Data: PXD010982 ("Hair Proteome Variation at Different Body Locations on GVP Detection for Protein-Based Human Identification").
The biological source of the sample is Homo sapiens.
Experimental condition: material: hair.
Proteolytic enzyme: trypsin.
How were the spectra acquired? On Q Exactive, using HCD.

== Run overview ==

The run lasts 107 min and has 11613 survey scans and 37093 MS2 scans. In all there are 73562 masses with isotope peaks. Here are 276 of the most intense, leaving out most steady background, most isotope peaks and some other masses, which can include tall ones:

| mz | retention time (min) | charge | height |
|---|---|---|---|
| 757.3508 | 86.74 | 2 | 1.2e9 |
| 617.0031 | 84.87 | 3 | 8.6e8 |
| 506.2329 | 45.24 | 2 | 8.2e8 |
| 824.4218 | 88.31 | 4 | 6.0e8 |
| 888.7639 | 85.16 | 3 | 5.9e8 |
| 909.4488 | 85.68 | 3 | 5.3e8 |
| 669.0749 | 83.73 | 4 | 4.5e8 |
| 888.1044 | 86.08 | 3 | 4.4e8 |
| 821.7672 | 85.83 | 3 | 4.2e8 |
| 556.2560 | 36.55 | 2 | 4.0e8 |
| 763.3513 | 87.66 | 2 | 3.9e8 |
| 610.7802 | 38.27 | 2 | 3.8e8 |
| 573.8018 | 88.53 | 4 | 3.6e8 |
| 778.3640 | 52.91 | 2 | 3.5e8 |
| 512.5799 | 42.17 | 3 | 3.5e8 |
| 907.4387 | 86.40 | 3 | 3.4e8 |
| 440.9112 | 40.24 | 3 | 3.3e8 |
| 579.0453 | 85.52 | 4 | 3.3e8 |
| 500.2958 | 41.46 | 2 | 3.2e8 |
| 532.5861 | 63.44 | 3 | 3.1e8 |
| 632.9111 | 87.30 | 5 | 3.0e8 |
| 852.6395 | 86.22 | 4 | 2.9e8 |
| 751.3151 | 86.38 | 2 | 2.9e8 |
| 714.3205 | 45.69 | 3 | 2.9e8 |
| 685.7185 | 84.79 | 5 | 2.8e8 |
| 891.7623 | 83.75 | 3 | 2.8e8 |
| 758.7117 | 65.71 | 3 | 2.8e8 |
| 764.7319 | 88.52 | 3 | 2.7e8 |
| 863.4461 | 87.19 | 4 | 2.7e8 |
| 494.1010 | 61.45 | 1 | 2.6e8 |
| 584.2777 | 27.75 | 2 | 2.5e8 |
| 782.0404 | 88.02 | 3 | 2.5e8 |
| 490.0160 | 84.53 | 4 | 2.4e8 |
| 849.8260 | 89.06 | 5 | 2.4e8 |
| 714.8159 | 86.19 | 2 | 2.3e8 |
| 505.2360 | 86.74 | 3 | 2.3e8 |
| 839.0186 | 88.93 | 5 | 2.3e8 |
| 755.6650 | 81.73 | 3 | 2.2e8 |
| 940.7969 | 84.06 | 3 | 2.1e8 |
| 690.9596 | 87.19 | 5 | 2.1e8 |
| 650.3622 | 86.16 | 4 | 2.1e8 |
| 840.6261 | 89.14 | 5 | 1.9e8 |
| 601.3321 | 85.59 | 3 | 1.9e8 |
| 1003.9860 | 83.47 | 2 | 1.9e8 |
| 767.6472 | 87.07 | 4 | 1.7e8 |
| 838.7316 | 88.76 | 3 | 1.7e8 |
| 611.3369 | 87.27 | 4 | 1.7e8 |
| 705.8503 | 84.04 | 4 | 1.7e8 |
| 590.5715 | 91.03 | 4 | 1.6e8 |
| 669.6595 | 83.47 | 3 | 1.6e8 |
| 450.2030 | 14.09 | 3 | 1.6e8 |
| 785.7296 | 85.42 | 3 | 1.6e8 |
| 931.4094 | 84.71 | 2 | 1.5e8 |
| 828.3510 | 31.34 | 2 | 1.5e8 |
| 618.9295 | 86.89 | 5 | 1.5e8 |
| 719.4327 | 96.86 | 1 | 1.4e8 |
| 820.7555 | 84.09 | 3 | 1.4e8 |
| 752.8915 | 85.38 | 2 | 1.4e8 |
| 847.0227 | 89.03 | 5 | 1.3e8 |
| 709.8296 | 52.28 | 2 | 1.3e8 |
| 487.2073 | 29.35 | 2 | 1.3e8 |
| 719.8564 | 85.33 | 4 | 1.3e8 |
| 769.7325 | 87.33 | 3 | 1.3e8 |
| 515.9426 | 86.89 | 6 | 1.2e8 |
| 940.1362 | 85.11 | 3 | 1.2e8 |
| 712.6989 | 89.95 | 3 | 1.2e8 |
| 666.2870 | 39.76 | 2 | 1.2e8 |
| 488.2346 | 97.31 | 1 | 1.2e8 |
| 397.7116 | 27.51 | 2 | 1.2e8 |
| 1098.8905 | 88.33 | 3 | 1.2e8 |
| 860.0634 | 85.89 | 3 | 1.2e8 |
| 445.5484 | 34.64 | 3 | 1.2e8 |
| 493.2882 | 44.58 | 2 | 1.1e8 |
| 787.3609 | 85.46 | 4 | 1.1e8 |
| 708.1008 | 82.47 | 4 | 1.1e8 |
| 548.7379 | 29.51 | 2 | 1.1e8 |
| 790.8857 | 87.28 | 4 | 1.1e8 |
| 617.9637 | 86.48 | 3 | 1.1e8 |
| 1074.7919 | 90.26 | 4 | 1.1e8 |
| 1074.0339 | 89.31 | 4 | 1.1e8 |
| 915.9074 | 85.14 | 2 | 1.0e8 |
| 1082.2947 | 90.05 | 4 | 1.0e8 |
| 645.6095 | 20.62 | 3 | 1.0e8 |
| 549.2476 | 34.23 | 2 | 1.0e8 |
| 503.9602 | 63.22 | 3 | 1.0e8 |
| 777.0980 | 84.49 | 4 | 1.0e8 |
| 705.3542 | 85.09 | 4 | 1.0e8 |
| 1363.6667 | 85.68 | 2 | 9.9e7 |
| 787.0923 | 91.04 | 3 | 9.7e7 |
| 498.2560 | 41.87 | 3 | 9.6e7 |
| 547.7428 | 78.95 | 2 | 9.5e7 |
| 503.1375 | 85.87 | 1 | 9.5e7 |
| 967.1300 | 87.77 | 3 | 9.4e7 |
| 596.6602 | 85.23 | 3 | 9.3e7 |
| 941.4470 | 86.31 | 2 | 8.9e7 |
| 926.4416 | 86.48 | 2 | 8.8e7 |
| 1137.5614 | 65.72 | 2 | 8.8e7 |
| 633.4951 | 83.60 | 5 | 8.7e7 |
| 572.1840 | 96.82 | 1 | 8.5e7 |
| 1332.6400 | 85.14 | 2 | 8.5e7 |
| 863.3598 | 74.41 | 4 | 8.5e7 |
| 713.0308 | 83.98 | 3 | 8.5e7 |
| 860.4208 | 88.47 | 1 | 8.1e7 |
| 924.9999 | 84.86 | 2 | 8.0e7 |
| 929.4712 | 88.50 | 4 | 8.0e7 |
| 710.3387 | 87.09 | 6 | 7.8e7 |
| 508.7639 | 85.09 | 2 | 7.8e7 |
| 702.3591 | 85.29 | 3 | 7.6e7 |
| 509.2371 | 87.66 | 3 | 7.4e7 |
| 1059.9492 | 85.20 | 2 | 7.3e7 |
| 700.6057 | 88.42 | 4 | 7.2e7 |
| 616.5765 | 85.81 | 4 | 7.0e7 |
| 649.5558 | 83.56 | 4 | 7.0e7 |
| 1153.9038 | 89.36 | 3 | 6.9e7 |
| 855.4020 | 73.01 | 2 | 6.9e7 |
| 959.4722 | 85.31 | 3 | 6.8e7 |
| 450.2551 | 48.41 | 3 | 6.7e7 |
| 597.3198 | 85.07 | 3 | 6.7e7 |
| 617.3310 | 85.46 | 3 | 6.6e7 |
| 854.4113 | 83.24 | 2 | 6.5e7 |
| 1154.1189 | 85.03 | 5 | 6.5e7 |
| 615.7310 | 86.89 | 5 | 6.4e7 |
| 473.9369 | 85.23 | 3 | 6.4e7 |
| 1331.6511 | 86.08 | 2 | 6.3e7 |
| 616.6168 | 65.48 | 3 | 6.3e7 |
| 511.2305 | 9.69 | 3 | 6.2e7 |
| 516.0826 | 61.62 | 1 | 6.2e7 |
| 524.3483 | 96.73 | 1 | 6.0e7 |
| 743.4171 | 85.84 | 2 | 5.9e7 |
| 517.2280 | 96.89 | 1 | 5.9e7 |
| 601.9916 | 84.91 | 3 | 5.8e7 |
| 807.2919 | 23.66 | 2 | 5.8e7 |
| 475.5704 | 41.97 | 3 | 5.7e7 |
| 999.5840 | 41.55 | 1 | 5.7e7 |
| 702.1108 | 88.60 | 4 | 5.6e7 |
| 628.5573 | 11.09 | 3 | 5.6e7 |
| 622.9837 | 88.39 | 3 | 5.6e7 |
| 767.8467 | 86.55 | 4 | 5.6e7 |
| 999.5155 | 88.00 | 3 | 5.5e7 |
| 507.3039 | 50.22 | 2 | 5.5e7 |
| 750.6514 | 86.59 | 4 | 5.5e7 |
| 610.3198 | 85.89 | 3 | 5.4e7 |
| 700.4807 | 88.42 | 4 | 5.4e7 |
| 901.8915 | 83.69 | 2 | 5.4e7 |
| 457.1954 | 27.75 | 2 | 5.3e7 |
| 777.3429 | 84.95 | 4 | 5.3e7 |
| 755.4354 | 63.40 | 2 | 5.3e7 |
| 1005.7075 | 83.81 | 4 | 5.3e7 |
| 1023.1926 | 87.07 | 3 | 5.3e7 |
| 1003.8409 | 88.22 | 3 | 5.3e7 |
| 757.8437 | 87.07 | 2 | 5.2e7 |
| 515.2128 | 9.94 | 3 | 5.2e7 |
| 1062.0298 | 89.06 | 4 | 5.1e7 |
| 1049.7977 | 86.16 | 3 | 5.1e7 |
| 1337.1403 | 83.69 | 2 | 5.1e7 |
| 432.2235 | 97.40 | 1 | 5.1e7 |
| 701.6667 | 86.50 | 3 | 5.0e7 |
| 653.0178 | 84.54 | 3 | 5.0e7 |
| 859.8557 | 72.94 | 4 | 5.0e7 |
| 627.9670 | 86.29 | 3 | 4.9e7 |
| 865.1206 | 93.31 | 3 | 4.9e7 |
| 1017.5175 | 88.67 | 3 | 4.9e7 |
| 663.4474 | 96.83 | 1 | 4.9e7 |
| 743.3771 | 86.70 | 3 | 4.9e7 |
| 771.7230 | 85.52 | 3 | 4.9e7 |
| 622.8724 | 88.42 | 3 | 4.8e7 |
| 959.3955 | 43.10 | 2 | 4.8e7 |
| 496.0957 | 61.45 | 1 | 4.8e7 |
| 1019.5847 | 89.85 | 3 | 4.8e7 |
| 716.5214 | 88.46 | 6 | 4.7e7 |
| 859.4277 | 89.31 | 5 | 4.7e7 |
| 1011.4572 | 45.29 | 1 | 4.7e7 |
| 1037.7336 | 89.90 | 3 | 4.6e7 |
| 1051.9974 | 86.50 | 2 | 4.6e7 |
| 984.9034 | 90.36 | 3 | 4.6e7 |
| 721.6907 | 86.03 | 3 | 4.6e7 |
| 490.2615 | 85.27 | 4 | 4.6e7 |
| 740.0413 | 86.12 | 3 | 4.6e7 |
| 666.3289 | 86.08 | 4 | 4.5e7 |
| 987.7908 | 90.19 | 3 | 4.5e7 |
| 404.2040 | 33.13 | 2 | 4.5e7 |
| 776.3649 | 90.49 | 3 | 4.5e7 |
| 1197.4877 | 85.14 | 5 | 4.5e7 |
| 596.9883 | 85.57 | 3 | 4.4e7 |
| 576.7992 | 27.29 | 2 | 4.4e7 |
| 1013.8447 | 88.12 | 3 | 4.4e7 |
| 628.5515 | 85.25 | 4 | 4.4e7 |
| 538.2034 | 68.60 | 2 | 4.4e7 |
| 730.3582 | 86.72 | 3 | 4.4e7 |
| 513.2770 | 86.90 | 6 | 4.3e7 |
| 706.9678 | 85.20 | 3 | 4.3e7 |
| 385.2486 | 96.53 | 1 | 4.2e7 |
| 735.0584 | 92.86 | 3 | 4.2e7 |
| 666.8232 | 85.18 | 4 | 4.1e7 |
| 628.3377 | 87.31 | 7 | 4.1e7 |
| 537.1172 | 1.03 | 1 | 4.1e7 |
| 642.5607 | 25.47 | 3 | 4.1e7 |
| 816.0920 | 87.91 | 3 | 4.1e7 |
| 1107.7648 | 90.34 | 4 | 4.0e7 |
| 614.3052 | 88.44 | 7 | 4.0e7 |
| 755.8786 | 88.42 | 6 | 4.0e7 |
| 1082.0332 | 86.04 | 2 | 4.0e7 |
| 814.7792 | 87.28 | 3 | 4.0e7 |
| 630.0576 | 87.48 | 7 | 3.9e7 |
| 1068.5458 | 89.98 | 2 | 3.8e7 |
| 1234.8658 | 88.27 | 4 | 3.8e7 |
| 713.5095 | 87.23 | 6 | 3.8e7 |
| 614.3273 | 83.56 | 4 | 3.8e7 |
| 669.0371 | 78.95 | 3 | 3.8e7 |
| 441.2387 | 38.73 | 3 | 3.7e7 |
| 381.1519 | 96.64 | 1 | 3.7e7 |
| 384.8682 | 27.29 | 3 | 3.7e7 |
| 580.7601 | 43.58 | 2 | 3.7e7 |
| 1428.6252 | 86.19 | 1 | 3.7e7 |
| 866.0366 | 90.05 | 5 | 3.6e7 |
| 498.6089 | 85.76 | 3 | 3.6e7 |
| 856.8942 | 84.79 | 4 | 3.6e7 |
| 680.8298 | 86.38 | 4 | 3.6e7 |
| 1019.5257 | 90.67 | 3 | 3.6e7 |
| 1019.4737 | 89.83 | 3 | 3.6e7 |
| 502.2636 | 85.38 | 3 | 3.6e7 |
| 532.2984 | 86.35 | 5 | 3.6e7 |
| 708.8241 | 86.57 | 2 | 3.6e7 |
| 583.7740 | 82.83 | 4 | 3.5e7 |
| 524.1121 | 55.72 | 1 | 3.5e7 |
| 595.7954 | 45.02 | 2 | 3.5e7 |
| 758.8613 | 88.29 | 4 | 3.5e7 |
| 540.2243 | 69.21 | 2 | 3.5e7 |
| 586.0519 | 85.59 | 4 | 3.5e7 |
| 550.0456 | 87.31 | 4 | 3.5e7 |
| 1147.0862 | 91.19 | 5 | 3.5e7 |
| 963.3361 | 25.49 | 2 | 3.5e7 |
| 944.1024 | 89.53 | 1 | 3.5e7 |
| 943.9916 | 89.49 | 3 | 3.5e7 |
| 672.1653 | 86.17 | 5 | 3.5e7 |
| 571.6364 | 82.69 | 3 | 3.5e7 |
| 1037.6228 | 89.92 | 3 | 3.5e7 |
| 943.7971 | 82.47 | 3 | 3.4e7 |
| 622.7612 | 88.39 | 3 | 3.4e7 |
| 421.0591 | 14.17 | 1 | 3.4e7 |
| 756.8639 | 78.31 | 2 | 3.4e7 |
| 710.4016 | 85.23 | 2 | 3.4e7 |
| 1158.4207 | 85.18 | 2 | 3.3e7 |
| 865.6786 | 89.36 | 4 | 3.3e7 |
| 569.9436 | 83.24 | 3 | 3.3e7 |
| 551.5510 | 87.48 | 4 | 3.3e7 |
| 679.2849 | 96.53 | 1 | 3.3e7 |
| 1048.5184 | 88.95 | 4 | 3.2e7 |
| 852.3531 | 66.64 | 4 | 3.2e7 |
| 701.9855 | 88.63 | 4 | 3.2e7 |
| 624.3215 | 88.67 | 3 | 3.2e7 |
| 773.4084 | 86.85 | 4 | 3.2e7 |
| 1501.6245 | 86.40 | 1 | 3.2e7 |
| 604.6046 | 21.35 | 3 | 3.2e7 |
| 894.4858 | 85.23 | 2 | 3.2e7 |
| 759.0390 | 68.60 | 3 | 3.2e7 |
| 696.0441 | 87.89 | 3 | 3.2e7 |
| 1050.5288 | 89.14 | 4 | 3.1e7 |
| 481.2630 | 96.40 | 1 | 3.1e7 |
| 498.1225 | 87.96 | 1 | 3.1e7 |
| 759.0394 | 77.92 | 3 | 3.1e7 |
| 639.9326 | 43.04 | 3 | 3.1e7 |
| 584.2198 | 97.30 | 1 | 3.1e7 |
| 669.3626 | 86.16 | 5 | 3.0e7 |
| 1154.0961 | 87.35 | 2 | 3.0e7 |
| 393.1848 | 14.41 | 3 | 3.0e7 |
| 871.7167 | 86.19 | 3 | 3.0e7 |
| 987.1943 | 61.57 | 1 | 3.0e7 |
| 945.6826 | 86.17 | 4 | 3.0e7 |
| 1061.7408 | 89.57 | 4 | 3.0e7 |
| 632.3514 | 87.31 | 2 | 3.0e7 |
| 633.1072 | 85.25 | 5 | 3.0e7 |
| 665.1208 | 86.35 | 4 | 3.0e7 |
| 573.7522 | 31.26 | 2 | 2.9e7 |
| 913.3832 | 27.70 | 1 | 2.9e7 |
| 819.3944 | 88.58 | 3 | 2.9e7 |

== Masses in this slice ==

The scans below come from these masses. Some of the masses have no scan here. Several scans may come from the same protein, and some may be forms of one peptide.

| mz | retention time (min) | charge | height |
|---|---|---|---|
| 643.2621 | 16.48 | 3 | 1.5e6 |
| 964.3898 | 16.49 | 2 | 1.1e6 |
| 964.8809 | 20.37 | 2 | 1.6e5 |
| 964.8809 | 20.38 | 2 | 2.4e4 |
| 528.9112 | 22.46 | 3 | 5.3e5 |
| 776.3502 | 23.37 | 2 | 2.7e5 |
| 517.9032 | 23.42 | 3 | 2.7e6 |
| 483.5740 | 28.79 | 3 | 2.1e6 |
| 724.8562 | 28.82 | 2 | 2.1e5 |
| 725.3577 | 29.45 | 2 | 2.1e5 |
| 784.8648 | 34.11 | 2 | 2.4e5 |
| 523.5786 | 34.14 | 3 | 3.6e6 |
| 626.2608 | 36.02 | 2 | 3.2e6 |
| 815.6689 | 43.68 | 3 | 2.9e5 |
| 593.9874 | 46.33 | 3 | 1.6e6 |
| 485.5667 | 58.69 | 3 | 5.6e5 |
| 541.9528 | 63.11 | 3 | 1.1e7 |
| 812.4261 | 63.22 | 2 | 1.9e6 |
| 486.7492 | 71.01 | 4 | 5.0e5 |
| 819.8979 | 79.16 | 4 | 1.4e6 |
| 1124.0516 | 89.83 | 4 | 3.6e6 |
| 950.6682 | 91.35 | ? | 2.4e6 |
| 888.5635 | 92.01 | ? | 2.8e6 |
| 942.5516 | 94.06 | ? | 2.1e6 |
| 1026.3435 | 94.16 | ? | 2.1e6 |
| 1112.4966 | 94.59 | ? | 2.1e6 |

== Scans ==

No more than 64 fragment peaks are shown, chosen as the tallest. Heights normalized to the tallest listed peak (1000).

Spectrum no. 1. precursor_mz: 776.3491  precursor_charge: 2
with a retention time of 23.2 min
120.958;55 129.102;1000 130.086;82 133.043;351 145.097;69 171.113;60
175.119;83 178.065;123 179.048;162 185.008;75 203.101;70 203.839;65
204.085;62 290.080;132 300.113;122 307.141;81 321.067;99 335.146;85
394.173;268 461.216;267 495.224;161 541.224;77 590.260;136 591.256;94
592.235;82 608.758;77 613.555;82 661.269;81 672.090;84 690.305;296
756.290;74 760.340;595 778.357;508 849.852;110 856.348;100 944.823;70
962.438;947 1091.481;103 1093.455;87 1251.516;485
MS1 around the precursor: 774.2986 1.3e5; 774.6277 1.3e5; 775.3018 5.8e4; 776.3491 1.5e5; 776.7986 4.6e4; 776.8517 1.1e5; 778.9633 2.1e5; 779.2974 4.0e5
Annotated peaks:
307.141 y2
394.173 y3
495.224 y4
778.357 y6
962.438 y8
1091.481 y9
1251.516 y10
690.305 y11²⁺
461.216 b4
590.260 b5
129.102 y1-H2O
130.086 y1-NH3
760.340 y6-H2O
145.097 a2
290.080 int. C[+57.0215]E
133.043 imm(C(cam))
Putative peptide: ATKC[+57.0215]EPSPWTSC[+57.0215]K (confidence 99%)
Protein: Keratin, type I cytoskeletal 39 (KRT39, Q6A163) (or a close relative)

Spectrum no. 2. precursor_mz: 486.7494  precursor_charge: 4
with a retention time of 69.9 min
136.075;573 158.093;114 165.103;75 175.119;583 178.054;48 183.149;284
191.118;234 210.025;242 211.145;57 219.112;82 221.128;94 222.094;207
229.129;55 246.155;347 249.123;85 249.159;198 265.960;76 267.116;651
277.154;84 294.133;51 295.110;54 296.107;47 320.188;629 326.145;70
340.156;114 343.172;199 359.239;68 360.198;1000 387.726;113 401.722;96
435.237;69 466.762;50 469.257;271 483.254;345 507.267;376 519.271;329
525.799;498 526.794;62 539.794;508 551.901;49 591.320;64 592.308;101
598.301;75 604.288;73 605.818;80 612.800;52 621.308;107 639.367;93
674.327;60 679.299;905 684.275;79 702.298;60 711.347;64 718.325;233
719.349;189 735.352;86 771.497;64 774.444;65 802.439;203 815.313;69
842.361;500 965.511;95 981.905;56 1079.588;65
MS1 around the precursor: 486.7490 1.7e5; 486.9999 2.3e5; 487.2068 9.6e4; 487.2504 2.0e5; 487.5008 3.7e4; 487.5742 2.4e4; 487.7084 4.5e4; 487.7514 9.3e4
Annotated peaks:
175.119 y1
246.155 y2
360.198 y3
507.267 y4
621.308 y5
735.352 y6
802.439 b6
401.722 b6²⁺
483.254 b7²⁺
539.794 b8²⁺
158.093 y1-NH3
229.129 y2-NH3
343.172 y3-NH3
604.288 y5-NH3
718.325 y6-NH3
774.444 a6
183.149 int. PI-CO
211.145 int. PI
249.159 int. IY-CO
277.154 int. IY
136.075 imm(Y)
Putative peptide: FC[+57.0215]RKPIYLMNNFNAR (confidence 99%)
Protein: Keratin, type I cytoskeletal 39 (KRT39, Q6A163) (or a close relative)

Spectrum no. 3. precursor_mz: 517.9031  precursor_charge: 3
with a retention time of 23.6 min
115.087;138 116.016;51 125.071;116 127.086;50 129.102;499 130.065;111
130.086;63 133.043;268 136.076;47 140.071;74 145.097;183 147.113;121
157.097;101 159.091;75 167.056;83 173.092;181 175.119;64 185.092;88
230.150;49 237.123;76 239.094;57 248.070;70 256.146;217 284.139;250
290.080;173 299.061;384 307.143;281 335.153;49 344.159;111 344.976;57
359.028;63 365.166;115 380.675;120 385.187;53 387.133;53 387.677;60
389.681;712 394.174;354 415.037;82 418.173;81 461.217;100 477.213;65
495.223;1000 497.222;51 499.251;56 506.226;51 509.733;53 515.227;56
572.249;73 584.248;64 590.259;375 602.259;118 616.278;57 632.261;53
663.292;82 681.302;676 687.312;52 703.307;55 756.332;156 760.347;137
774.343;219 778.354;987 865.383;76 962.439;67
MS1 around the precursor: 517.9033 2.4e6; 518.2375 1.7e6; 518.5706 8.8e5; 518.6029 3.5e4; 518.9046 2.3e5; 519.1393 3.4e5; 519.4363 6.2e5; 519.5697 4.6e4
Same neutral mass as scan 1, at another charge and at about the same time. The peaks in common include scan 1's b4, b5, y2, y3, y4, y6 and y8.
Annotated peaks:
147.113 y1
307.143 y2
394.174 y3
495.223 y4
681.302 y5
778.354 y6
389.681 y6²⁺
865.383 y7
962.439 y8
173.092 b2
461.217 b4
590.259 b5
687.312 b6
344.159 b6²⁺
774.343 b7
387.677 b7²⁺
129.102 y1-H2O
130.086 y1-NH3
477.213 y4-H2O
663.292 y5-H2O
760.347 y6-H2O
380.675 y6-H2O²⁺
572.249 b5-H2O
335.153 b6-H2O²⁺
756.332 b7-H2O
145.097 a2
157.097 int. PS-CO
185.092 int. PS
230.150 int. TK
248.070 int. SC[+57.0215]
256.146 int. PW-CO
284.139 int. PW
290.080 int. C[+57.0215]E
385.187 int. PWT
387.133 int. C[+57.0215]EP
418.173 int. KC[+57.0215]E
515.227 int. KC[+57.0215]EP
133.043 imm(C(cam))
159.091 imm(W)
Putative peptide: ATKC[+57.0215]EPSPWTSC[+57.0215]K (confidence 99%)
Protein: Keratin, type I cytoskeletal 39 (KRT39, Q6A163) (or a close relative)

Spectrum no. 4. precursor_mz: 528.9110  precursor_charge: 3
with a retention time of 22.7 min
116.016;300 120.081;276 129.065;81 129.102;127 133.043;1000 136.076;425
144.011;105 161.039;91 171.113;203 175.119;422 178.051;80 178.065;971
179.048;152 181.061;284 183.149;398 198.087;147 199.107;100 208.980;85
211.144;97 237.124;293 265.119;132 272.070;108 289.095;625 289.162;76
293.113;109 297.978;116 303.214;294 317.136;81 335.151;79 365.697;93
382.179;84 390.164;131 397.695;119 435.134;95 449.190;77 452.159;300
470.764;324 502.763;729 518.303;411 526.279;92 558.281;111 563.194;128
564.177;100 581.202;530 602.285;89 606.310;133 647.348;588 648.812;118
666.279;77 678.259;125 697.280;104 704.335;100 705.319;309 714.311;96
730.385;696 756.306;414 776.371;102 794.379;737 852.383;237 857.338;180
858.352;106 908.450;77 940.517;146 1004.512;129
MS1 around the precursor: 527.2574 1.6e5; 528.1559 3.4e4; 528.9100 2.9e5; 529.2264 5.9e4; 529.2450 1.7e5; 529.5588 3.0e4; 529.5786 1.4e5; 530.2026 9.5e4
Annotated peaks:
303.214 y2
518.303 y4
647.348 y5
794.379 y6
397.695 y6²⁺
1004.512 y8
502.763 y8²⁺
648.812 y10²⁺
289.095 b2
452.159 b3
581.202 b4
678.259 b5
129.102 y1-H2O
730.385 y6-CH4SO
776.371 y6-H2O
365.697 y6-CH4SO²⁺
940.517 y8-CH4SO
470.764 y8-CH4SO²⁺
558.281 y9-H2O²⁺
704.335 y11-NH3²⁺
272.070 b2-NH3
435.134 b3-NH3
563.194 b4-H2O
564.177 b4-NH3
133.043 a1
183.149 int. PI-CO
211.144 int. PI
265.119 int. YE-CO
293.113 int. YE
390.164 int. YEP
136.076 imm(Y)
Putative peptide: C[+57.0215]QYEPIM[+15.9949]ETNRK (confidence 99%)
Protein: Keratin, type I cytoskeletal 39 (KRT39, Q6A163) (or a close relative)

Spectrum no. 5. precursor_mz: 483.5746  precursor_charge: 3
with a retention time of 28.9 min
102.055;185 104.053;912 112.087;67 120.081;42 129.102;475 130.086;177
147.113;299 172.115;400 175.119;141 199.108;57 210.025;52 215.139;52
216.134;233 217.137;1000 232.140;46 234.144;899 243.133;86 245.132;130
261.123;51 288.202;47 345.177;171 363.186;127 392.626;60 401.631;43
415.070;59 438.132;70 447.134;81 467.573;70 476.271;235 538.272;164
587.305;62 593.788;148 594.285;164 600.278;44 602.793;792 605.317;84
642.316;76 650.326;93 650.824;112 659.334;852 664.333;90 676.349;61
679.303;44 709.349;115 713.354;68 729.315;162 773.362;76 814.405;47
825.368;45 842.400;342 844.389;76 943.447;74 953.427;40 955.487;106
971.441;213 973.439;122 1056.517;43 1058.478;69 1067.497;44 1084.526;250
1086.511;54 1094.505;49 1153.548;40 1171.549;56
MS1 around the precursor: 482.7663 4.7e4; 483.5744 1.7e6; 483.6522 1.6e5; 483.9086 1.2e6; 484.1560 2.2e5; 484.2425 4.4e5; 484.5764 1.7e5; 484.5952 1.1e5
Annotated peaks:
147.113 y1
234.144 y2
363.186 y3
476.271 y4
605.317 y5
676.349 y6
538.272 y9²⁺
602.793 y10²⁺
659.334 y11²⁺
245.132 b2
773.362 b6
844.389 b7
973.439 b8
129.102 y1-H2O
130.086 y1-NH3
216.134 y2-H2O
345.177 y3-H2O
587.305 y5-H2O
593.788 y10-H2O²⁺
594.285 y10-NH3²⁺
650.326 y11-H2O²⁺
650.824 y11-NH3²⁺
217.137 a2
215.139 int. LE-CO
243.133 int. LE
102.055 imm(E)
104.053 imm(M)
112.087 imm(R-NH3)
Putative peptide: MLERENAELESK (confidence 99%)
Protein: Keratin, type I cytoskeletal 39 (KRT39, Q6A163) (or a close relative)

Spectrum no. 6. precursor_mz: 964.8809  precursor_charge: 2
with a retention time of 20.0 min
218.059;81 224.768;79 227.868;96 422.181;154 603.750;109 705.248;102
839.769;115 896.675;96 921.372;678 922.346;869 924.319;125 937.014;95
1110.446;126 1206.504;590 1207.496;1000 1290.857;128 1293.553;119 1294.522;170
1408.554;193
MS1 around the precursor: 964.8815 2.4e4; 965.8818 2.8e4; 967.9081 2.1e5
Annotated peaks:
422.181 y3
922.346 y7
1110.446 y9
1207.496 y10
1294.522 y11
1408.554 y12
218.059 b2
705.248 b7-NH3
Putative peptide: GC[+57.0215]TTTNSPSTPC[+57.0215]QN[+0.9840]C[+57.0215]SR (confidence 75%); alternatively GC[+57.0215]TTTNSPSTPC[+57.0215]Q[+0.9840]NC[+57.0215]SR (confidence 10%)
Localization is not certain.
Protein: Keratin, type I cytoskeletal 39 (KRT39, Q6A163) (or a close relative)

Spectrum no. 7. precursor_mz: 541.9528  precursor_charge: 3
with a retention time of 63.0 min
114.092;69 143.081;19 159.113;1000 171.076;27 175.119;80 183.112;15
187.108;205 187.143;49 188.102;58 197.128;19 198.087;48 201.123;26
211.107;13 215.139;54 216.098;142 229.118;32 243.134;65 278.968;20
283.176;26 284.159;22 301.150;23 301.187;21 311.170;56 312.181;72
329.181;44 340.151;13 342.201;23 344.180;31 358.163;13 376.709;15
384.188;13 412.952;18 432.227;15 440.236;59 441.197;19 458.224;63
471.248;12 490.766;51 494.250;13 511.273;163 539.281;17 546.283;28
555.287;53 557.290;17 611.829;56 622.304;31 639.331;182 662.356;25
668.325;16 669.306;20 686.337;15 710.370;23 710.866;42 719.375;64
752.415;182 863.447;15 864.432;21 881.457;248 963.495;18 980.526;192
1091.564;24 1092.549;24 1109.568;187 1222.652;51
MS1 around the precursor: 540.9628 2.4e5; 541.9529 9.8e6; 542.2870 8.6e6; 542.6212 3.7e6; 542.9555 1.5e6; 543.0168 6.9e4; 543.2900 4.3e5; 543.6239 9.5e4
Annotated peaks:
175.119 y1
312.181 y2
440.236 y3
511.273 y4
639.331 y5
752.415 y6
376.709 y6²⁺
881.457 y7
980.526 y8
490.766 y8²⁺
1109.568 y9
555.287 y9²⁺
1222.652 y10
611.829 y10²⁺
662.356 y11²⁺
719.375 y12²⁺
187.108 b2
301.150 b3
494.250 y4-NH3
622.304 y5-NH3
863.447 y7-H2O
864.432 y7-NH3
432.227 y7-H2O²⁺
963.495 y8-NH3
1091.564 y9-H2O
1092.549 y9-NH3
546.283 y9-H2O²⁺
710.370 y12-H2O²⁺
710.866 y12-NH3²⁺
384.188 b4-H2O
159.113 a2
187.143 int. TL-CO
188.102 int. NT-CO
197.128 int. TL-H2O
198.087 int. NT-H2O
201.123 int. EV-CO
211.107 int. EV-H2O
215.139 int. TL
216.098 int. NT
229.118 int. EV
243.134 int. LE
311.170 int. NTL-H2O
329.181 int. NTL
340.151 int. EVE-H2O
342.201 int. LEV
344.180 int. TLE
358.163 int. EVE
458.224 int. NTLE
471.248 int. LEVE
Putative peptide: SVNTLEVELQAQHR (confidence 99%)
Protein: Keratin, type I cytoskeletal 39 (KRT39, Q6A163) (or a close relative)

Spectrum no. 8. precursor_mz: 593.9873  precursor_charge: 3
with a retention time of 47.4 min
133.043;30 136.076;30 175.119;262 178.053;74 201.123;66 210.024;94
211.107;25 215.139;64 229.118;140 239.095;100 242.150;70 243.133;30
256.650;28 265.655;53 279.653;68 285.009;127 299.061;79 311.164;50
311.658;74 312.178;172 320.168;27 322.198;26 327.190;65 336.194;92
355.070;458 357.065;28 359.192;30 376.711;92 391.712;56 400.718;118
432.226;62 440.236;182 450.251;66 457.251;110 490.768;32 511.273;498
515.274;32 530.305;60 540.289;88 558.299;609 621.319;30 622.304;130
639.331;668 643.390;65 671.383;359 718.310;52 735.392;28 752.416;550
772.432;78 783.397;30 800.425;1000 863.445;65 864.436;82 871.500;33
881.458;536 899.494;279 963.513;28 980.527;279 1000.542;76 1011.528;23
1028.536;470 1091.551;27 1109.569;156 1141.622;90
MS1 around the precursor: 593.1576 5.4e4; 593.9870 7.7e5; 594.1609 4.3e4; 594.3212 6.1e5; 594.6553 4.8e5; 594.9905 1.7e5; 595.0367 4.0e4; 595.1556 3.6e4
Compared with scan 7, this peptide measures about 156.10 Da heavier. Recurring here: that scan's y4, y5, y6, y6²⁺, y7, y8, y8²⁺ and y9. Shifted by that mass: that scan's b3 to 457.251 (b4 here).
Annotated peaks:
175.119 y1
312.178 y2
440.236 y3
511.273 y4
639.331 y5
320.168 y5²⁺
752.416 y6
376.711 y6²⁺
881.458 y7
980.527 y8
490.768 y8²⁺
1109.569 y9
457.251 b4
558.299 b5
279.653 b5²⁺
671.383 b6
336.194 b6²⁺
800.425 b7
400.718 b7²⁺
899.494 b8
450.251 b8²⁺
1028.536 b9
1141.622 b10
622.304 y5-NH3
311.658 y5-NH3²⁺
735.392 y6-NH3
863.445 y7-H2O
864.436 y7-NH3
432.226 y7-H2O²⁺
1091.551 y9-H2O
540.289 b5-H2O
327.190 b6-H2O²⁺
783.397 b7-NH3
391.712 b7-H2O²⁺
530.305 a5
643.390 a6
772.432 a7
871.500 a8
1000.542 a9
201.123 int. EV-CO
211.107 int. EV-H2O
215.139 int. TL
229.118 int. EV
242.150 int. LQ
243.133 int. LE
Putative peptide: RSVNTLEVELQAQHR (confidence 99%)
Protein: Keratin, type I cytoskeletal 39 (KRT39, Q6A163) (or a close relative)

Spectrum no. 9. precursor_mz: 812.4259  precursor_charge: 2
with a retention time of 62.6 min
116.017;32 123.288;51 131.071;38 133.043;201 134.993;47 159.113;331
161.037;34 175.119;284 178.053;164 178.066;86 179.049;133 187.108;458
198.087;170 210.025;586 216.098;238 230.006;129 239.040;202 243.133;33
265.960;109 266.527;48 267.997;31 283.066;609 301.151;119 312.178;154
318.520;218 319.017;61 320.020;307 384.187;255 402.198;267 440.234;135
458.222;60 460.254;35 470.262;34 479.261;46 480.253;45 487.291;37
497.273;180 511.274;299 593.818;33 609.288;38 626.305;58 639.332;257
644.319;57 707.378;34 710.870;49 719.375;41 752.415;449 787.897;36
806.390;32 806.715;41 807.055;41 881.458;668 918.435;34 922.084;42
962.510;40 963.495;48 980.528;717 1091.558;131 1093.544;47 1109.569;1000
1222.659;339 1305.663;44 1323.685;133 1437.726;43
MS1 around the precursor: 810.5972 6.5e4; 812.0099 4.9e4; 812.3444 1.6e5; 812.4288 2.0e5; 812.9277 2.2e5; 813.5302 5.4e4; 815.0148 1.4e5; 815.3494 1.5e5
Same neutral mass as scan 7, at another charge and at about the same time. The peaks in common include that scan's y4, y5, y6, y7, y8, y9, y10 and y12²⁺.
Annotated peaks:
175.119 y1
312.178 y2
440.234 y3
511.274 y4
639.332 y5
752.415 y6
881.458 y7
980.528 y8
1109.569 y9
1222.659 y10
719.375 y12²⁺
187.108 b2
301.151 b3
402.198 b4
644.319 b6
962.510 y8-H2O
963.495 y8-NH3
1091.558 y9-H2O
384.187 b4-H2O
497.273 b5-H2O
159.113 a2
198.087 int. NT-H2O
216.098 int. NT
243.133 int. LE
458.222 int. NTLE
470.262 int. VELQ
Putative peptide: SVNTLEVELQAQHR (confidence 99%)
Protein: Keratin, type I cytoskeletal 39 (KRT39, Q6A163) (or a close relative)

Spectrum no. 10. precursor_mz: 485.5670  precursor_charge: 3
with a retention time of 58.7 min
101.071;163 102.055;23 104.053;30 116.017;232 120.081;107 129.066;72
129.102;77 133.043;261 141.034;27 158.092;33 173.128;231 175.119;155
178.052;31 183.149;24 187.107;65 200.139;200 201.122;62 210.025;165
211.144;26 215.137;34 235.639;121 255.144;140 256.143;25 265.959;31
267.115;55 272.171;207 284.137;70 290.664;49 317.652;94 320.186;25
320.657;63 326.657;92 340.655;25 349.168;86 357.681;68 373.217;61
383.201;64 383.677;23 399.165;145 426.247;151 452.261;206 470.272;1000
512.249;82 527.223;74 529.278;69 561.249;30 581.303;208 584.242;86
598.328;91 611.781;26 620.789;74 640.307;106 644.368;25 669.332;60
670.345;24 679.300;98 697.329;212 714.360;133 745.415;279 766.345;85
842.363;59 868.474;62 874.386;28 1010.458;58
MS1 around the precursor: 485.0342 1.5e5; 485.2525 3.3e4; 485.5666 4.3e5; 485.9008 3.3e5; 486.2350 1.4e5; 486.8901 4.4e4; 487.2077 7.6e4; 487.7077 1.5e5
Annotated peaks:
175.119 y1
272.171 y2
373.217 y3
470.272 y4
235.639 y4²⁺
598.328 y5
211.144 b2
512.249 b4
640.307 b5
697.329 b6
158.092 y1-NH3
255.144 y2-NH3
452.261 y4-H2O
581.303 y5-NH3
290.664 y5-H2O²⁺
183.149 a2
669.332 a6
256.143 int. PW-CO
284.137 int. PW
399.165 int. PWD
527.223 int. PWDQ
584.242 int. PWDQG
101.071 imm(Q)
133.043 imm(C(cam))
Putative peptide: IPWDQGC[+57.0215]QPTPR (confidence 99%)
Protein: Keratin, type I cytoskeletal 39 (KRT39, Q6A163) (or a close relative)

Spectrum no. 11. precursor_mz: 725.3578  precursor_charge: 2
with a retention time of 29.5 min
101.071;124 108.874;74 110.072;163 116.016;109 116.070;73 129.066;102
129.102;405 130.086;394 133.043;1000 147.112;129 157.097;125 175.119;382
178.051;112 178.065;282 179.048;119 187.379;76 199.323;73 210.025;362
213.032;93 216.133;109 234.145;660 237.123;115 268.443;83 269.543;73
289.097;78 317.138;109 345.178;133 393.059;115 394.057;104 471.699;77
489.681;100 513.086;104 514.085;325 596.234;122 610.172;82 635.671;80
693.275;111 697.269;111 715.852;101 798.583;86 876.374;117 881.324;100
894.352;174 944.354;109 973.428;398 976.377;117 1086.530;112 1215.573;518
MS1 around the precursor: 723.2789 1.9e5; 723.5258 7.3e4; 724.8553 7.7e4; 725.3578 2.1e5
Annotated peaks:
147.112 y1
234.145 y2
973.428 b8
1086.530 b9
1215.573 b10
129.102 y1-H2O
130.086 y1-NH3
216.133 y2-H2O
345.178 y3-H2O
715.852 parent-H2O²⁺
Putative peptide: MLERENAELESK at M+1 (confidence 90%)
Protein: Keratin, type I cytoskeletal 39 (KRT39, Q6A163) (or a close relative)

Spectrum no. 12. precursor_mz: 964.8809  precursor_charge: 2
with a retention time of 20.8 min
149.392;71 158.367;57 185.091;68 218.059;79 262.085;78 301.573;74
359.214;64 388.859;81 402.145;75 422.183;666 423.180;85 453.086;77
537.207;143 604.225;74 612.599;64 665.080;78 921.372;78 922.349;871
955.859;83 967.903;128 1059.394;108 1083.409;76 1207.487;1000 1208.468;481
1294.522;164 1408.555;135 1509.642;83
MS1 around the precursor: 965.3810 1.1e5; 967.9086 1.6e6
Annotated peaks:
422.183 y3
537.207 y4
922.349 y7
1207.487 y10
1294.522 y11
1408.555 y12
218.059 b2
402.145 b4-H2O
185.091 int. SP
262.085 int. C[+57.0215]T
Putative peptide: GC[+57.0215]TTTNSPSTPC[+57.0215]QN[+0.9840]C[+57.0215]SR (confidence 90%)
Protein: Keratin, type I cytoskeletal 39 (KRT39, Q6A163) (or a close relative)

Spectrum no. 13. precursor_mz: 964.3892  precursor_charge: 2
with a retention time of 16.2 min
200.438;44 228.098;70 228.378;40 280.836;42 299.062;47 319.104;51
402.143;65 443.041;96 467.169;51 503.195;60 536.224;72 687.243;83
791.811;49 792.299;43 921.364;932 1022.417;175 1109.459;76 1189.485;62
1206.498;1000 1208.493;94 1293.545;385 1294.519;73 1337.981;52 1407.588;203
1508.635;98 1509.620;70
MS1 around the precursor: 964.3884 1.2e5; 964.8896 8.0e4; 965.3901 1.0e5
Against scan 12, this peptide measures about 0.98 Da lighter. Shifted by that mass: scan 12's y4 to 536.224, y7 to 921.364, y10 to 1206.498, y11 to 1293.545, y12 to 1407.588.
Annotated peaks:
536.224 y4
921.364 y7
1022.417 y8
1109.459 y9
1206.498 y10
1293.545 y11
1407.588 y12
1508.635 y13
319.104 b3
1189.485 y10-NH3
402.143 b4-H2O
503.195 b5-H2O
Putative peptide: GC[+57.0215]TTTNSPSTPC[+57.0215]QNC[+57.0215]SR (confidence 99%)
Protein: Keratin, type I cytoskeletal 39 (KRT39, Q6A163) (or a close relative)

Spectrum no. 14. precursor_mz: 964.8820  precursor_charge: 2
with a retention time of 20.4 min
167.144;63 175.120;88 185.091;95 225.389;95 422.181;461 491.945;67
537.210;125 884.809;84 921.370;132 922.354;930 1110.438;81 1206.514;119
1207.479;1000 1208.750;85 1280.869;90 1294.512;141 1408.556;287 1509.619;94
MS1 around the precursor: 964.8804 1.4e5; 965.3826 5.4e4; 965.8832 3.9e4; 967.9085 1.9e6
The same precursor as scan 12 and at about the same time. Recurring here: that scan's y3, y4, y7, y10, y11 and y12.
Annotated peaks:
175.120 y1
422.181 y3
537.210 y4
922.354 y7
1110.438 y9
1207.479 y10
1294.512 y11
1408.556 y12
1509.619 y13
185.091 int. SP
Putative peptide: GC[+57.0215]TTTNSPSTPC[+57.0215]QN[+0.9840]C[+57.0215]SR (confidence 99%)
Protein: Keratin, type I cytoskeletal 39 (KRT39, Q6A163) (or a close relative)

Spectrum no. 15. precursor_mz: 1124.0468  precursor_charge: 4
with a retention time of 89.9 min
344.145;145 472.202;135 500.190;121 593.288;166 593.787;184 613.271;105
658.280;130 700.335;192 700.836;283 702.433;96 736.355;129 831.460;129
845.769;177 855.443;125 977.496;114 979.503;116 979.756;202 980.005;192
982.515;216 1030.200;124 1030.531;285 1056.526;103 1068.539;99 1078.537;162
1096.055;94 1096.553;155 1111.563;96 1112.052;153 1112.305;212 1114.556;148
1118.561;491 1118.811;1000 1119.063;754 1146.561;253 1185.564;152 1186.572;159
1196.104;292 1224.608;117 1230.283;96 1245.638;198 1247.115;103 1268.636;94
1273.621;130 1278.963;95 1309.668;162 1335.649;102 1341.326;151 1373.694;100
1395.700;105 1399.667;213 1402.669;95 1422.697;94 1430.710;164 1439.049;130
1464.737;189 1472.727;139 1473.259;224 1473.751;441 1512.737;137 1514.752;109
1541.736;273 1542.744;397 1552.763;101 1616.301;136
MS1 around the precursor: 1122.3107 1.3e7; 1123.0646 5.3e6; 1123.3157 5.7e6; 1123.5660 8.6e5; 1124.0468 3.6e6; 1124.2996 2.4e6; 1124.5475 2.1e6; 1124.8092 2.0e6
Annotated peaks:
1096.055 y17²⁺
1146.561 y18²⁺
1196.104 y19²⁺
1245.638 y20²⁺
1309.668 y21²⁺
1373.694 y22²⁺
1430.710 y23²⁺
1616.301 y26²⁺
1278.963 y31³⁺
344.145 b3
472.202 b4
658.280 b5
1542.744 y25-H2O²⁺
1096.553 y17²⁺ isotope
Putative peptide: DVEQWFNTQIEELNQQVVTSSQQQQC[+57.0215]C[+57.0215]QKEIIELRR at M+1 (confidence 85%)
Protein: Keratin, type I cytoskeletal 39 (KRT39, Q6A163) (or a close relative)

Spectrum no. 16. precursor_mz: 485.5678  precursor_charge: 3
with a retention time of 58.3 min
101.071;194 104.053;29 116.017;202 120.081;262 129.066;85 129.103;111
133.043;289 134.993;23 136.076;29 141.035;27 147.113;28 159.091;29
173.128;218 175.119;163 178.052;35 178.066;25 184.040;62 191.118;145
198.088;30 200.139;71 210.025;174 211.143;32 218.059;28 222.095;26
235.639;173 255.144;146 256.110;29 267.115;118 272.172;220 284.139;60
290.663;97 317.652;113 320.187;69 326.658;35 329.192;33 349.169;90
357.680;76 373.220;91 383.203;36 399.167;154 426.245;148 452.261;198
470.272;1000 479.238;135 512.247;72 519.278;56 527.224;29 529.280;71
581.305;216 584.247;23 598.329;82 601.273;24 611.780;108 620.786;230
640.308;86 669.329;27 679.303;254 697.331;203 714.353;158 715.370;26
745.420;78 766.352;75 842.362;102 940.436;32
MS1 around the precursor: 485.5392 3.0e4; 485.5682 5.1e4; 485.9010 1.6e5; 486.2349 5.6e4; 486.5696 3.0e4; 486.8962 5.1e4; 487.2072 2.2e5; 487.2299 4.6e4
Same precursor as scan 10 and at about the same time. The peaks in common include scan 10's b5, b6, y1, y2, y3, y4, y4²⁺ and y5.
Annotated peaks:
175.119 y1
272.172 y2
373.220 y3
470.272 y4
235.639 y4²⁺
598.329 y5
211.143 b2
512.247 b4
640.308 b5
697.331 b6
255.144 y2-NH3
452.261 y4-H2O
581.305 y5-NH3
290.663 y5-H2O²⁺
399.167 int. PWD
527.224 int. PWDQ
584.247 int. PWDQG
101.071 imm(Q)
133.043 imm(C(cam))
159.091 imm(W)
Putative peptide: IPWDQGC[+57.0215]QPTPR (confidence 99%)
Protein: Keratin, type I cytoskeletal 39 (KRT39, Q6A163) (or a close relative)

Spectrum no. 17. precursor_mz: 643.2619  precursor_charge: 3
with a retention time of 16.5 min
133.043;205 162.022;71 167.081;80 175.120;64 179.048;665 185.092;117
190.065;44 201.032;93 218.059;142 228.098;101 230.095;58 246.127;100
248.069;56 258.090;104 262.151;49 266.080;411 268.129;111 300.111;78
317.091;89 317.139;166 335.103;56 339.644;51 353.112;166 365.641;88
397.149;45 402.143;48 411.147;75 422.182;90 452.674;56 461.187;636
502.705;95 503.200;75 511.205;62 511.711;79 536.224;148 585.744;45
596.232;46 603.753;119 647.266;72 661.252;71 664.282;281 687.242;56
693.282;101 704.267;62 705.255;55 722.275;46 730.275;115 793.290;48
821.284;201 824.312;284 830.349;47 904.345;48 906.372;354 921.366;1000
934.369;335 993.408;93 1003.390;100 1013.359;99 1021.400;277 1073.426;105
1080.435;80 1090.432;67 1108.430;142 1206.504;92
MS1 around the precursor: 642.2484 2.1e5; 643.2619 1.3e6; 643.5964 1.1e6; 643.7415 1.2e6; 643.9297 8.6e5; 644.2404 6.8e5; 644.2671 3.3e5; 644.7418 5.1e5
The same neutral mass as scan 13, at another charge and at about the same time. Shared peaks include scan 13's y4, y7 and y10.
Annotated peaks:
175.120 y1
262.151 y2
422.182 y3
536.224 y4
664.282 y5
824.312 y6
921.366 y7
461.187 y7²⁺
511.711 y8²⁺
1206.504 y10
603.753 y10²⁺
647.266 y11²⁺
218.059 b2
722.275 b7
904.345 y7-NH3
452.674 y7-NH3²⁺
502.705 y8-H2O²⁺
402.143 b4-H2O
704.267 b7-H2O
705.255 b7-NH3
190.065 a2
167.081 int. SP-H2O
185.092 int. SP
230.095 int. PC[+57.0215]-CO
248.069 int. C[+57.0215]S
258.090 int. PC[+57.0215]
133.043 imm(C(cam))
Putative peptide: GC[+57.0215]TTTNSPSTPC[+57.0215]QNC[+57.0215]SR (confidence 99%)
Protein: Keratin, type I cytoskeletal 39 (KRT39, Q6A163) (or a close relative)

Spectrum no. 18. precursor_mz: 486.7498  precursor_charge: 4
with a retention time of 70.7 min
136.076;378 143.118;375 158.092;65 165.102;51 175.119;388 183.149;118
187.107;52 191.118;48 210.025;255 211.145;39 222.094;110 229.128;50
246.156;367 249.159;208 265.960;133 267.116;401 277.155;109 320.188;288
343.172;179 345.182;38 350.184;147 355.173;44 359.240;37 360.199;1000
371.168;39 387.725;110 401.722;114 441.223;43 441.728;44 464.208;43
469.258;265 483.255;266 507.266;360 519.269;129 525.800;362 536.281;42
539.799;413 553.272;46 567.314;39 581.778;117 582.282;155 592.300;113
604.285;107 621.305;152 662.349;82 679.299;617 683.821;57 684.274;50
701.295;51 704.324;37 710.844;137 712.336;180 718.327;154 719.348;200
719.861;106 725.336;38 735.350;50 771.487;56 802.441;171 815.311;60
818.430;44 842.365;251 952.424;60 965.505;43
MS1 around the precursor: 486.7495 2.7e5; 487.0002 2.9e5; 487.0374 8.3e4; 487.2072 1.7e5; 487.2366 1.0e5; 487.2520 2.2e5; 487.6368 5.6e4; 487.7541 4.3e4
The same precursor as scan 2. Shared peaks include scan 2's b7²⁺, b8²⁺, y1, y2, y3, y4, y5 and y6.
Annotated peaks:
175.119 y1
246.156 y2
360.199 y3
507.266 y4
621.305 y5
735.350 y6
464.208 b3
592.300 b4
345.182 b5²⁺
802.441 b6
401.722 b6²⁺
965.505 b7
483.255 b7²⁺
539.799 b8²⁺
662.349 b10²⁺
719.348 b11²⁺
158.092 y1-NH3
229.128 y2-NH3
343.172 y3-NH3
604.285 y5-NH3
718.327 y6-NH3
710.844 b11-NH3²⁺
183.149 int. PI-CO
211.145 int. PI
249.159 int. IY-CO
277.155 int. IY
136.076 imm(Y)
Putative peptide: FC[+57.0215]RKPIYLMNNFNAR (confidence 99%)
Protein: Keratin, type I cytoskeletal 39 (KRT39, Q6A163) (or a close relative)

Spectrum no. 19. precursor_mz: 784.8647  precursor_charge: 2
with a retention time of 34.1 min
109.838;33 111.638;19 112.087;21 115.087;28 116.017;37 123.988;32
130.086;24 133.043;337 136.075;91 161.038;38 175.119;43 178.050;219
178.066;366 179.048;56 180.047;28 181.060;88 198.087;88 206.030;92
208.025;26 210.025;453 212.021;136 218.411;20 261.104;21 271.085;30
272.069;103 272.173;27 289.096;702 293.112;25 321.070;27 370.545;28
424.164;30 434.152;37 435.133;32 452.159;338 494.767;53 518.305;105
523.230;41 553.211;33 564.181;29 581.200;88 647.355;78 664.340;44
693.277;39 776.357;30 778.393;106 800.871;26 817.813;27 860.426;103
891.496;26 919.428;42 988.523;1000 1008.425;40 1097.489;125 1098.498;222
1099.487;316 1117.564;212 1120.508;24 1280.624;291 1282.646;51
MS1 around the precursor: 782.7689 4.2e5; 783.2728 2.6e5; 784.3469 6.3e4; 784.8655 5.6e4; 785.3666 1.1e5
Against scan 4, this peptide measures about 16.00 Da lighter. Shared peaks include scan 4's b2, b3, b4, y4 and y5. Moved by the same mass, divided by the ion's charge: scan 4's y6 to 778.393, y8 to 988.523, y8²⁺ to 494.767.
Annotated peaks:
518.305 y4
647.355 y5
778.393 y6
988.523 y8
494.767 y8²⁺
1117.564 y9
1280.624 y10
289.096 b2
452.159 b3
581.200 b4
130.086 y1-NH3
271.085 b2-H2O
272.069 b2-NH3
434.152 b3-H2O
435.133 b3-NH3
564.181 b4-NH3
133.043 a1
261.104 a2
424.164 a3
776.357 parent-NH3²⁺
293.112 int. YE
112.087 imm(R-NH3)
136.075 imm(Y)
Putative peptide: C[+57.0215]QYEPIMETNRK (confidence 99%)
Protein: Keratin, type I cytoskeletal 39 (KRT39, Q6A163) (or a close relative)

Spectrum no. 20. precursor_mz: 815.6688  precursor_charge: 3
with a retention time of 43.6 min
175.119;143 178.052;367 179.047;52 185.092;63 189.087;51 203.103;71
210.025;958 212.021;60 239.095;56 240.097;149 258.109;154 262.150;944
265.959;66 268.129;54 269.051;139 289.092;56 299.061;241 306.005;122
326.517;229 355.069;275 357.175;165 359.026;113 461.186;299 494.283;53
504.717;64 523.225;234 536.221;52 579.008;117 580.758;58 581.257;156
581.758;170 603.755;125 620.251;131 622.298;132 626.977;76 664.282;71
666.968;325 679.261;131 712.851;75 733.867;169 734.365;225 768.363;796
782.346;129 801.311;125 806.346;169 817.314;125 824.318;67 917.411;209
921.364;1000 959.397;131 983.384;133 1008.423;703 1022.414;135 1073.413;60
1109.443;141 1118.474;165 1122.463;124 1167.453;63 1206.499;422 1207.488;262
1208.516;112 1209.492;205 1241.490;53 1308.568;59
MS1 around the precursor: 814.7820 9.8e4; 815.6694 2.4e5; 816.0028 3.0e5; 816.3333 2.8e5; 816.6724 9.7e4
Relative to scan 17, this peptide measures about 517.22 Da heavier. Recurring here: that scan's y2, y4, y5, y6, y7, y7²⁺, y10 and y10²⁺.
Annotated peaks:
175.119 y1
262.150 y2
536.221 y4
664.282 y5
824.318 y6
921.364 y7
461.186 y7²⁺
1022.414 y8
1109.443 y9
1206.499 y10
603.755 y10²⁺
620.251 b11²⁺
Putative peptide: [+42.0106]-MDTKGC[+57.0215]TTTNSPSTPC[+57.0215]QNC[+57.0215]SR (confidence 85%); alternatively MDTK[+42.0106]GC[+57.0215]TTTNSPSTPC[+57.0215]QNC[+57.0215]SR (confidence 5%)
Localization is not certain.
Protein: Keratin, type I cytoskeletal 39 (KRT39, Q6A163) (or a close relative)

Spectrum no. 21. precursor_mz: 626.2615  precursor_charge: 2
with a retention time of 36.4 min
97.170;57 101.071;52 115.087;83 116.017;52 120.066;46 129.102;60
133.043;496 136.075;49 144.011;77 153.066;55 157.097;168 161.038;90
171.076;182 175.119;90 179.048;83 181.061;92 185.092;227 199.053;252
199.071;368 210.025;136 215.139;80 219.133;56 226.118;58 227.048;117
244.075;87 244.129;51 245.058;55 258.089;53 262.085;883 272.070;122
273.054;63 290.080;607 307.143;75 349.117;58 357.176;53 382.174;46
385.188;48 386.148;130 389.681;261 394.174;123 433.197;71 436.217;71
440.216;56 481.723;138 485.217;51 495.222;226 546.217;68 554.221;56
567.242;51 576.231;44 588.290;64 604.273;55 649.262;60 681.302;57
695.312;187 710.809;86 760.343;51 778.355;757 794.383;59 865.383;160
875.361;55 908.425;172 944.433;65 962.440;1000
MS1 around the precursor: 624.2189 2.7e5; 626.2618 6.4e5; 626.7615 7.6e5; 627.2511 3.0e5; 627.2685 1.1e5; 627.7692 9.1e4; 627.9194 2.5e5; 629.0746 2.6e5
Compared with scan 1, this peptide measures about 300.18 Da lighter. The peaks in common include scan 1's y2, y3, y4, y6 and y8. Shifted by that mass: scan 1's b5 to 290.080 (b2 here).
Annotated peaks:
307.143 y2
394.174 y3
495.222 y4
681.302 y5
778.355 y6
389.681 y6²⁺
865.383 y7
433.197 y7²⁺
962.440 y8
481.723 y8²⁺
290.080 b2
129.102 y1-H2O
760.343 y6-H2O
944.433 y8-H2O
272.070 b2-H2O
133.043 a1
262.085 a2
157.097 int. PS-CO
185.092 int. PS
349.117 int. TSC[+57.0215]
385.188 int. PWT
Putative peptide: C[+57.0215]EPSPWTSC[+57.0215]K (confidence 99%)
Protein: Keratin, type I cytoskeletal 39 (KRT39, Q6A163) (or a close relative)

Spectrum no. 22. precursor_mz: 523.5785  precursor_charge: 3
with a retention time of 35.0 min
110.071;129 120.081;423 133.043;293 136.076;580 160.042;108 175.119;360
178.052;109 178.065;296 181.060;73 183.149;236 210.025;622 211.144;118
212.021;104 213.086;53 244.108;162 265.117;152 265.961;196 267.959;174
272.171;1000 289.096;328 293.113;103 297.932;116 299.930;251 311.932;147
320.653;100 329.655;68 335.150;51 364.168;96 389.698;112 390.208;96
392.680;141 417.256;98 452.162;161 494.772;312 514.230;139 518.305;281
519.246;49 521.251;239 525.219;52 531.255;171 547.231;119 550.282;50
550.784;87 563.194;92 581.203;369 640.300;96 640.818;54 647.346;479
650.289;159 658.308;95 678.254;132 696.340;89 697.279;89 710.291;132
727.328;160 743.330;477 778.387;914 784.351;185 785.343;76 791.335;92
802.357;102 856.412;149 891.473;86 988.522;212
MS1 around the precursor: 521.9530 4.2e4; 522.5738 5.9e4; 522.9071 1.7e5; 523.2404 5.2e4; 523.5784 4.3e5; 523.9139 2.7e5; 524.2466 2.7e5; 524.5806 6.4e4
The same neutral mass as scan 19, at another charge. Recurring here: scan 19's b2, b3, b4, y4, y5, y6 and y8.
Annotated peaks:
417.256 y3
518.305 y4
647.346 y5
778.387 y6
389.698 y6²⁺
891.473 y7
988.522 y8
640.818 y10²⁺
289.096 b2
452.162 b3
581.203 b4
678.254 b5
791.335 b6
550.282 y9-H2O²⁺
696.340 y11-NH3²⁺
563.194 b4-H2O
133.043 a1
136.076 imm(Y)
Putative peptide: C[+57.0215]QYEPIMETNRK (confidence 99%)
Protein: Keratin, type I cytoskeletal 39 (KRT39, Q6A163) (or a close relative)

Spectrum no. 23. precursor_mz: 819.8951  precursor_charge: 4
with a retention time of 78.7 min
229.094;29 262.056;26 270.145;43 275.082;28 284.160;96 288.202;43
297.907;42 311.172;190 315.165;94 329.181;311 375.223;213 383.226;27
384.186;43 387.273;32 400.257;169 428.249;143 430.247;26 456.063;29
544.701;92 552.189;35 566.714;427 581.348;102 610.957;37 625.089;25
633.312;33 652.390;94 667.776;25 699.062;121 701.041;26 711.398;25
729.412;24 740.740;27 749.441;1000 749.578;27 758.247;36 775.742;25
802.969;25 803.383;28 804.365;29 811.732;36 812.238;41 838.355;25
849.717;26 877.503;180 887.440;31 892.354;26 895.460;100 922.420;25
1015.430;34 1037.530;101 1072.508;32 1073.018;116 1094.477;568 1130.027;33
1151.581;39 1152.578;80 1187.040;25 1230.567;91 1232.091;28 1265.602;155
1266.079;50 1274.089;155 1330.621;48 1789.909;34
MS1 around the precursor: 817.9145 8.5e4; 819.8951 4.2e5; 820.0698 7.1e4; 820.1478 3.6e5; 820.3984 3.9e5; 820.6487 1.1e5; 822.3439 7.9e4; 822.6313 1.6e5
Annotated peaks:
288.202 y2
387.273 y3
581.348 y5
652.390 y6
749.441 y7
375.223 y7²⁺
877.503 y8
1037.530 y9
1151.581 y10
1265.602 y11
633.312 y11²⁺
1789.909 y17
895.460 y17²⁺
1072.508 y20²⁺
1130.027 y21²⁺
1187.040 y22²⁺
1230.567 y23²⁺
1274.089 y24²⁺
849.717 y24³⁺
1330.621 y25²⁺
329.181 b3
428.249 b4
729.412 b7
311.172 b3-H2O
711.398 b7-H2O
400.257 a4
229.094 int. NN
275.082 int. NC[+57.0215]
315.165 int. TNV
1073.018 y20²⁺ isotope
1152.578 y10 isotope
Putative peptide: ITNVSTISSNN[+0.9840]GC[+57.0215]HPGGLTVNNC[+57.0215]QPAGHVLR at M+1 (confidence 90%)
Protein: Keratin, type I cytoskeletal 39 (KRT39, Q6A163) (or a close relative)

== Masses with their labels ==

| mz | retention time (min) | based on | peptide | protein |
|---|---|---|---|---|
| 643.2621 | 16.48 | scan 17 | GC[+57.0215]TTTNSPSTPC[+57.0215]QNC[+57.0215]SR | KRT39 (or a close relative) |
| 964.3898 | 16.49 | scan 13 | GC[+57.0215]TTTNSPSTPC[+57.0215]QNC[+57.0215]SR | KRT39 (or a close relative) |
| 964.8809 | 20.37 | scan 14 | GC[+57.0215]TTTNSPSTPC[+57.0215]QN[+0.9840]C[+57.0215]SR | KRT39 (or a close relative) |
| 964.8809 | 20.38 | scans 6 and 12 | GC[+57.0215]TTTNSPSTPC[+57.0215]QN[+0.9840]C[+57.0215]SR | KRT39 (or a close relative) |
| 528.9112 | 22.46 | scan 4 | C[+57.0215]QYEPIM[+15.9949]ETNRK | KRT39 (or a close relative) |
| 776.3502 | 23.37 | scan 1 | ATKC[+57.0215]EPSPWTSC[+57.0215]K | KRT39 (or a close relative) |
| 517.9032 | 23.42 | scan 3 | ATKC[+57.0215]EPSPWTSC[+57.0215]K | KRT39 (or a close relative) |
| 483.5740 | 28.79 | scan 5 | MLERENAELESK | KRT39 (or a close relative) |
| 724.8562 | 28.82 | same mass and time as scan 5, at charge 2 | MLERENAELESK | KRT39 (or a close relative) |
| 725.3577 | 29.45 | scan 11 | MLERENAELESK at M+1 | KRT39 (or a close relative) |
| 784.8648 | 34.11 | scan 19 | C[+57.0215]QYEPIMETNRK | KRT39 (or a close relative) |
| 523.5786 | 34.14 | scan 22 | C[+57.0215]QYEPIMETNRK | KRT39 (or a close relative) |
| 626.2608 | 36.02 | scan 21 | C[+57.0215]EPSPWTSC[+57.0215]K | KRT39 (or a close relative) |
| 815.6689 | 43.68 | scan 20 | [+42.0106]-MDTKGC[+57.0215]TTTNSPSTPC[+57.0215]QNC[+57.0215]SR (site uncertain) | KRT39 (or a close relative) |
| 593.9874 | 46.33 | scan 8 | RSVNTLEVELQAQHR | KRT39 (or a close relative) |
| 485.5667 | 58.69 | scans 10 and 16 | IPWDQGC[+57.0215]QPTPR | KRT39 (or a close relative) |
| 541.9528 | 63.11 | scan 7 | SVNTLEVELQAQHR | KRT39 (or a close relative) |
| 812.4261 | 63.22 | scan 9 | SVNTLEVELQAQHR | KRT39 (or a close relative) |
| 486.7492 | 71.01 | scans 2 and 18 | FC[+57.0215]RKPIYLMNNFNAR | KRT39 (or a close relative) |
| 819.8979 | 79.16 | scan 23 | ITNVSTISSNN[+0.9840]GC[+57.0215]HPGGLTVNNC[+57.0215]QPAGHVLR at M+1 | KRT39 (or a close relative) |
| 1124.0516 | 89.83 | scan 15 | DVEQWFNTQIEELNQQVVTSSQQQQC[+57.0215]C[+57.0215]QKEIIELRR at M+1 | KRT39 (or a close relative) |
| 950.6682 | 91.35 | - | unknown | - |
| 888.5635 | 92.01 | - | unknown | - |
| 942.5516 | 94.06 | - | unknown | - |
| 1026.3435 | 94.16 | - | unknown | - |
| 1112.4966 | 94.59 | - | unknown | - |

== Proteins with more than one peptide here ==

- Scans 1, 2, 3, 4, 5, 6, 7, 8, 9, 10, 11, 12, 13, 14, 15, 16, 17, 18, 19, 20, 21, 22 and 23: 12 peptides of Keratin, type I cytoskeletal 39 (KRT39, Q6A163). These scans cover residues 1-79, 116-127, 270-331 and 413-425 of its 491 residues.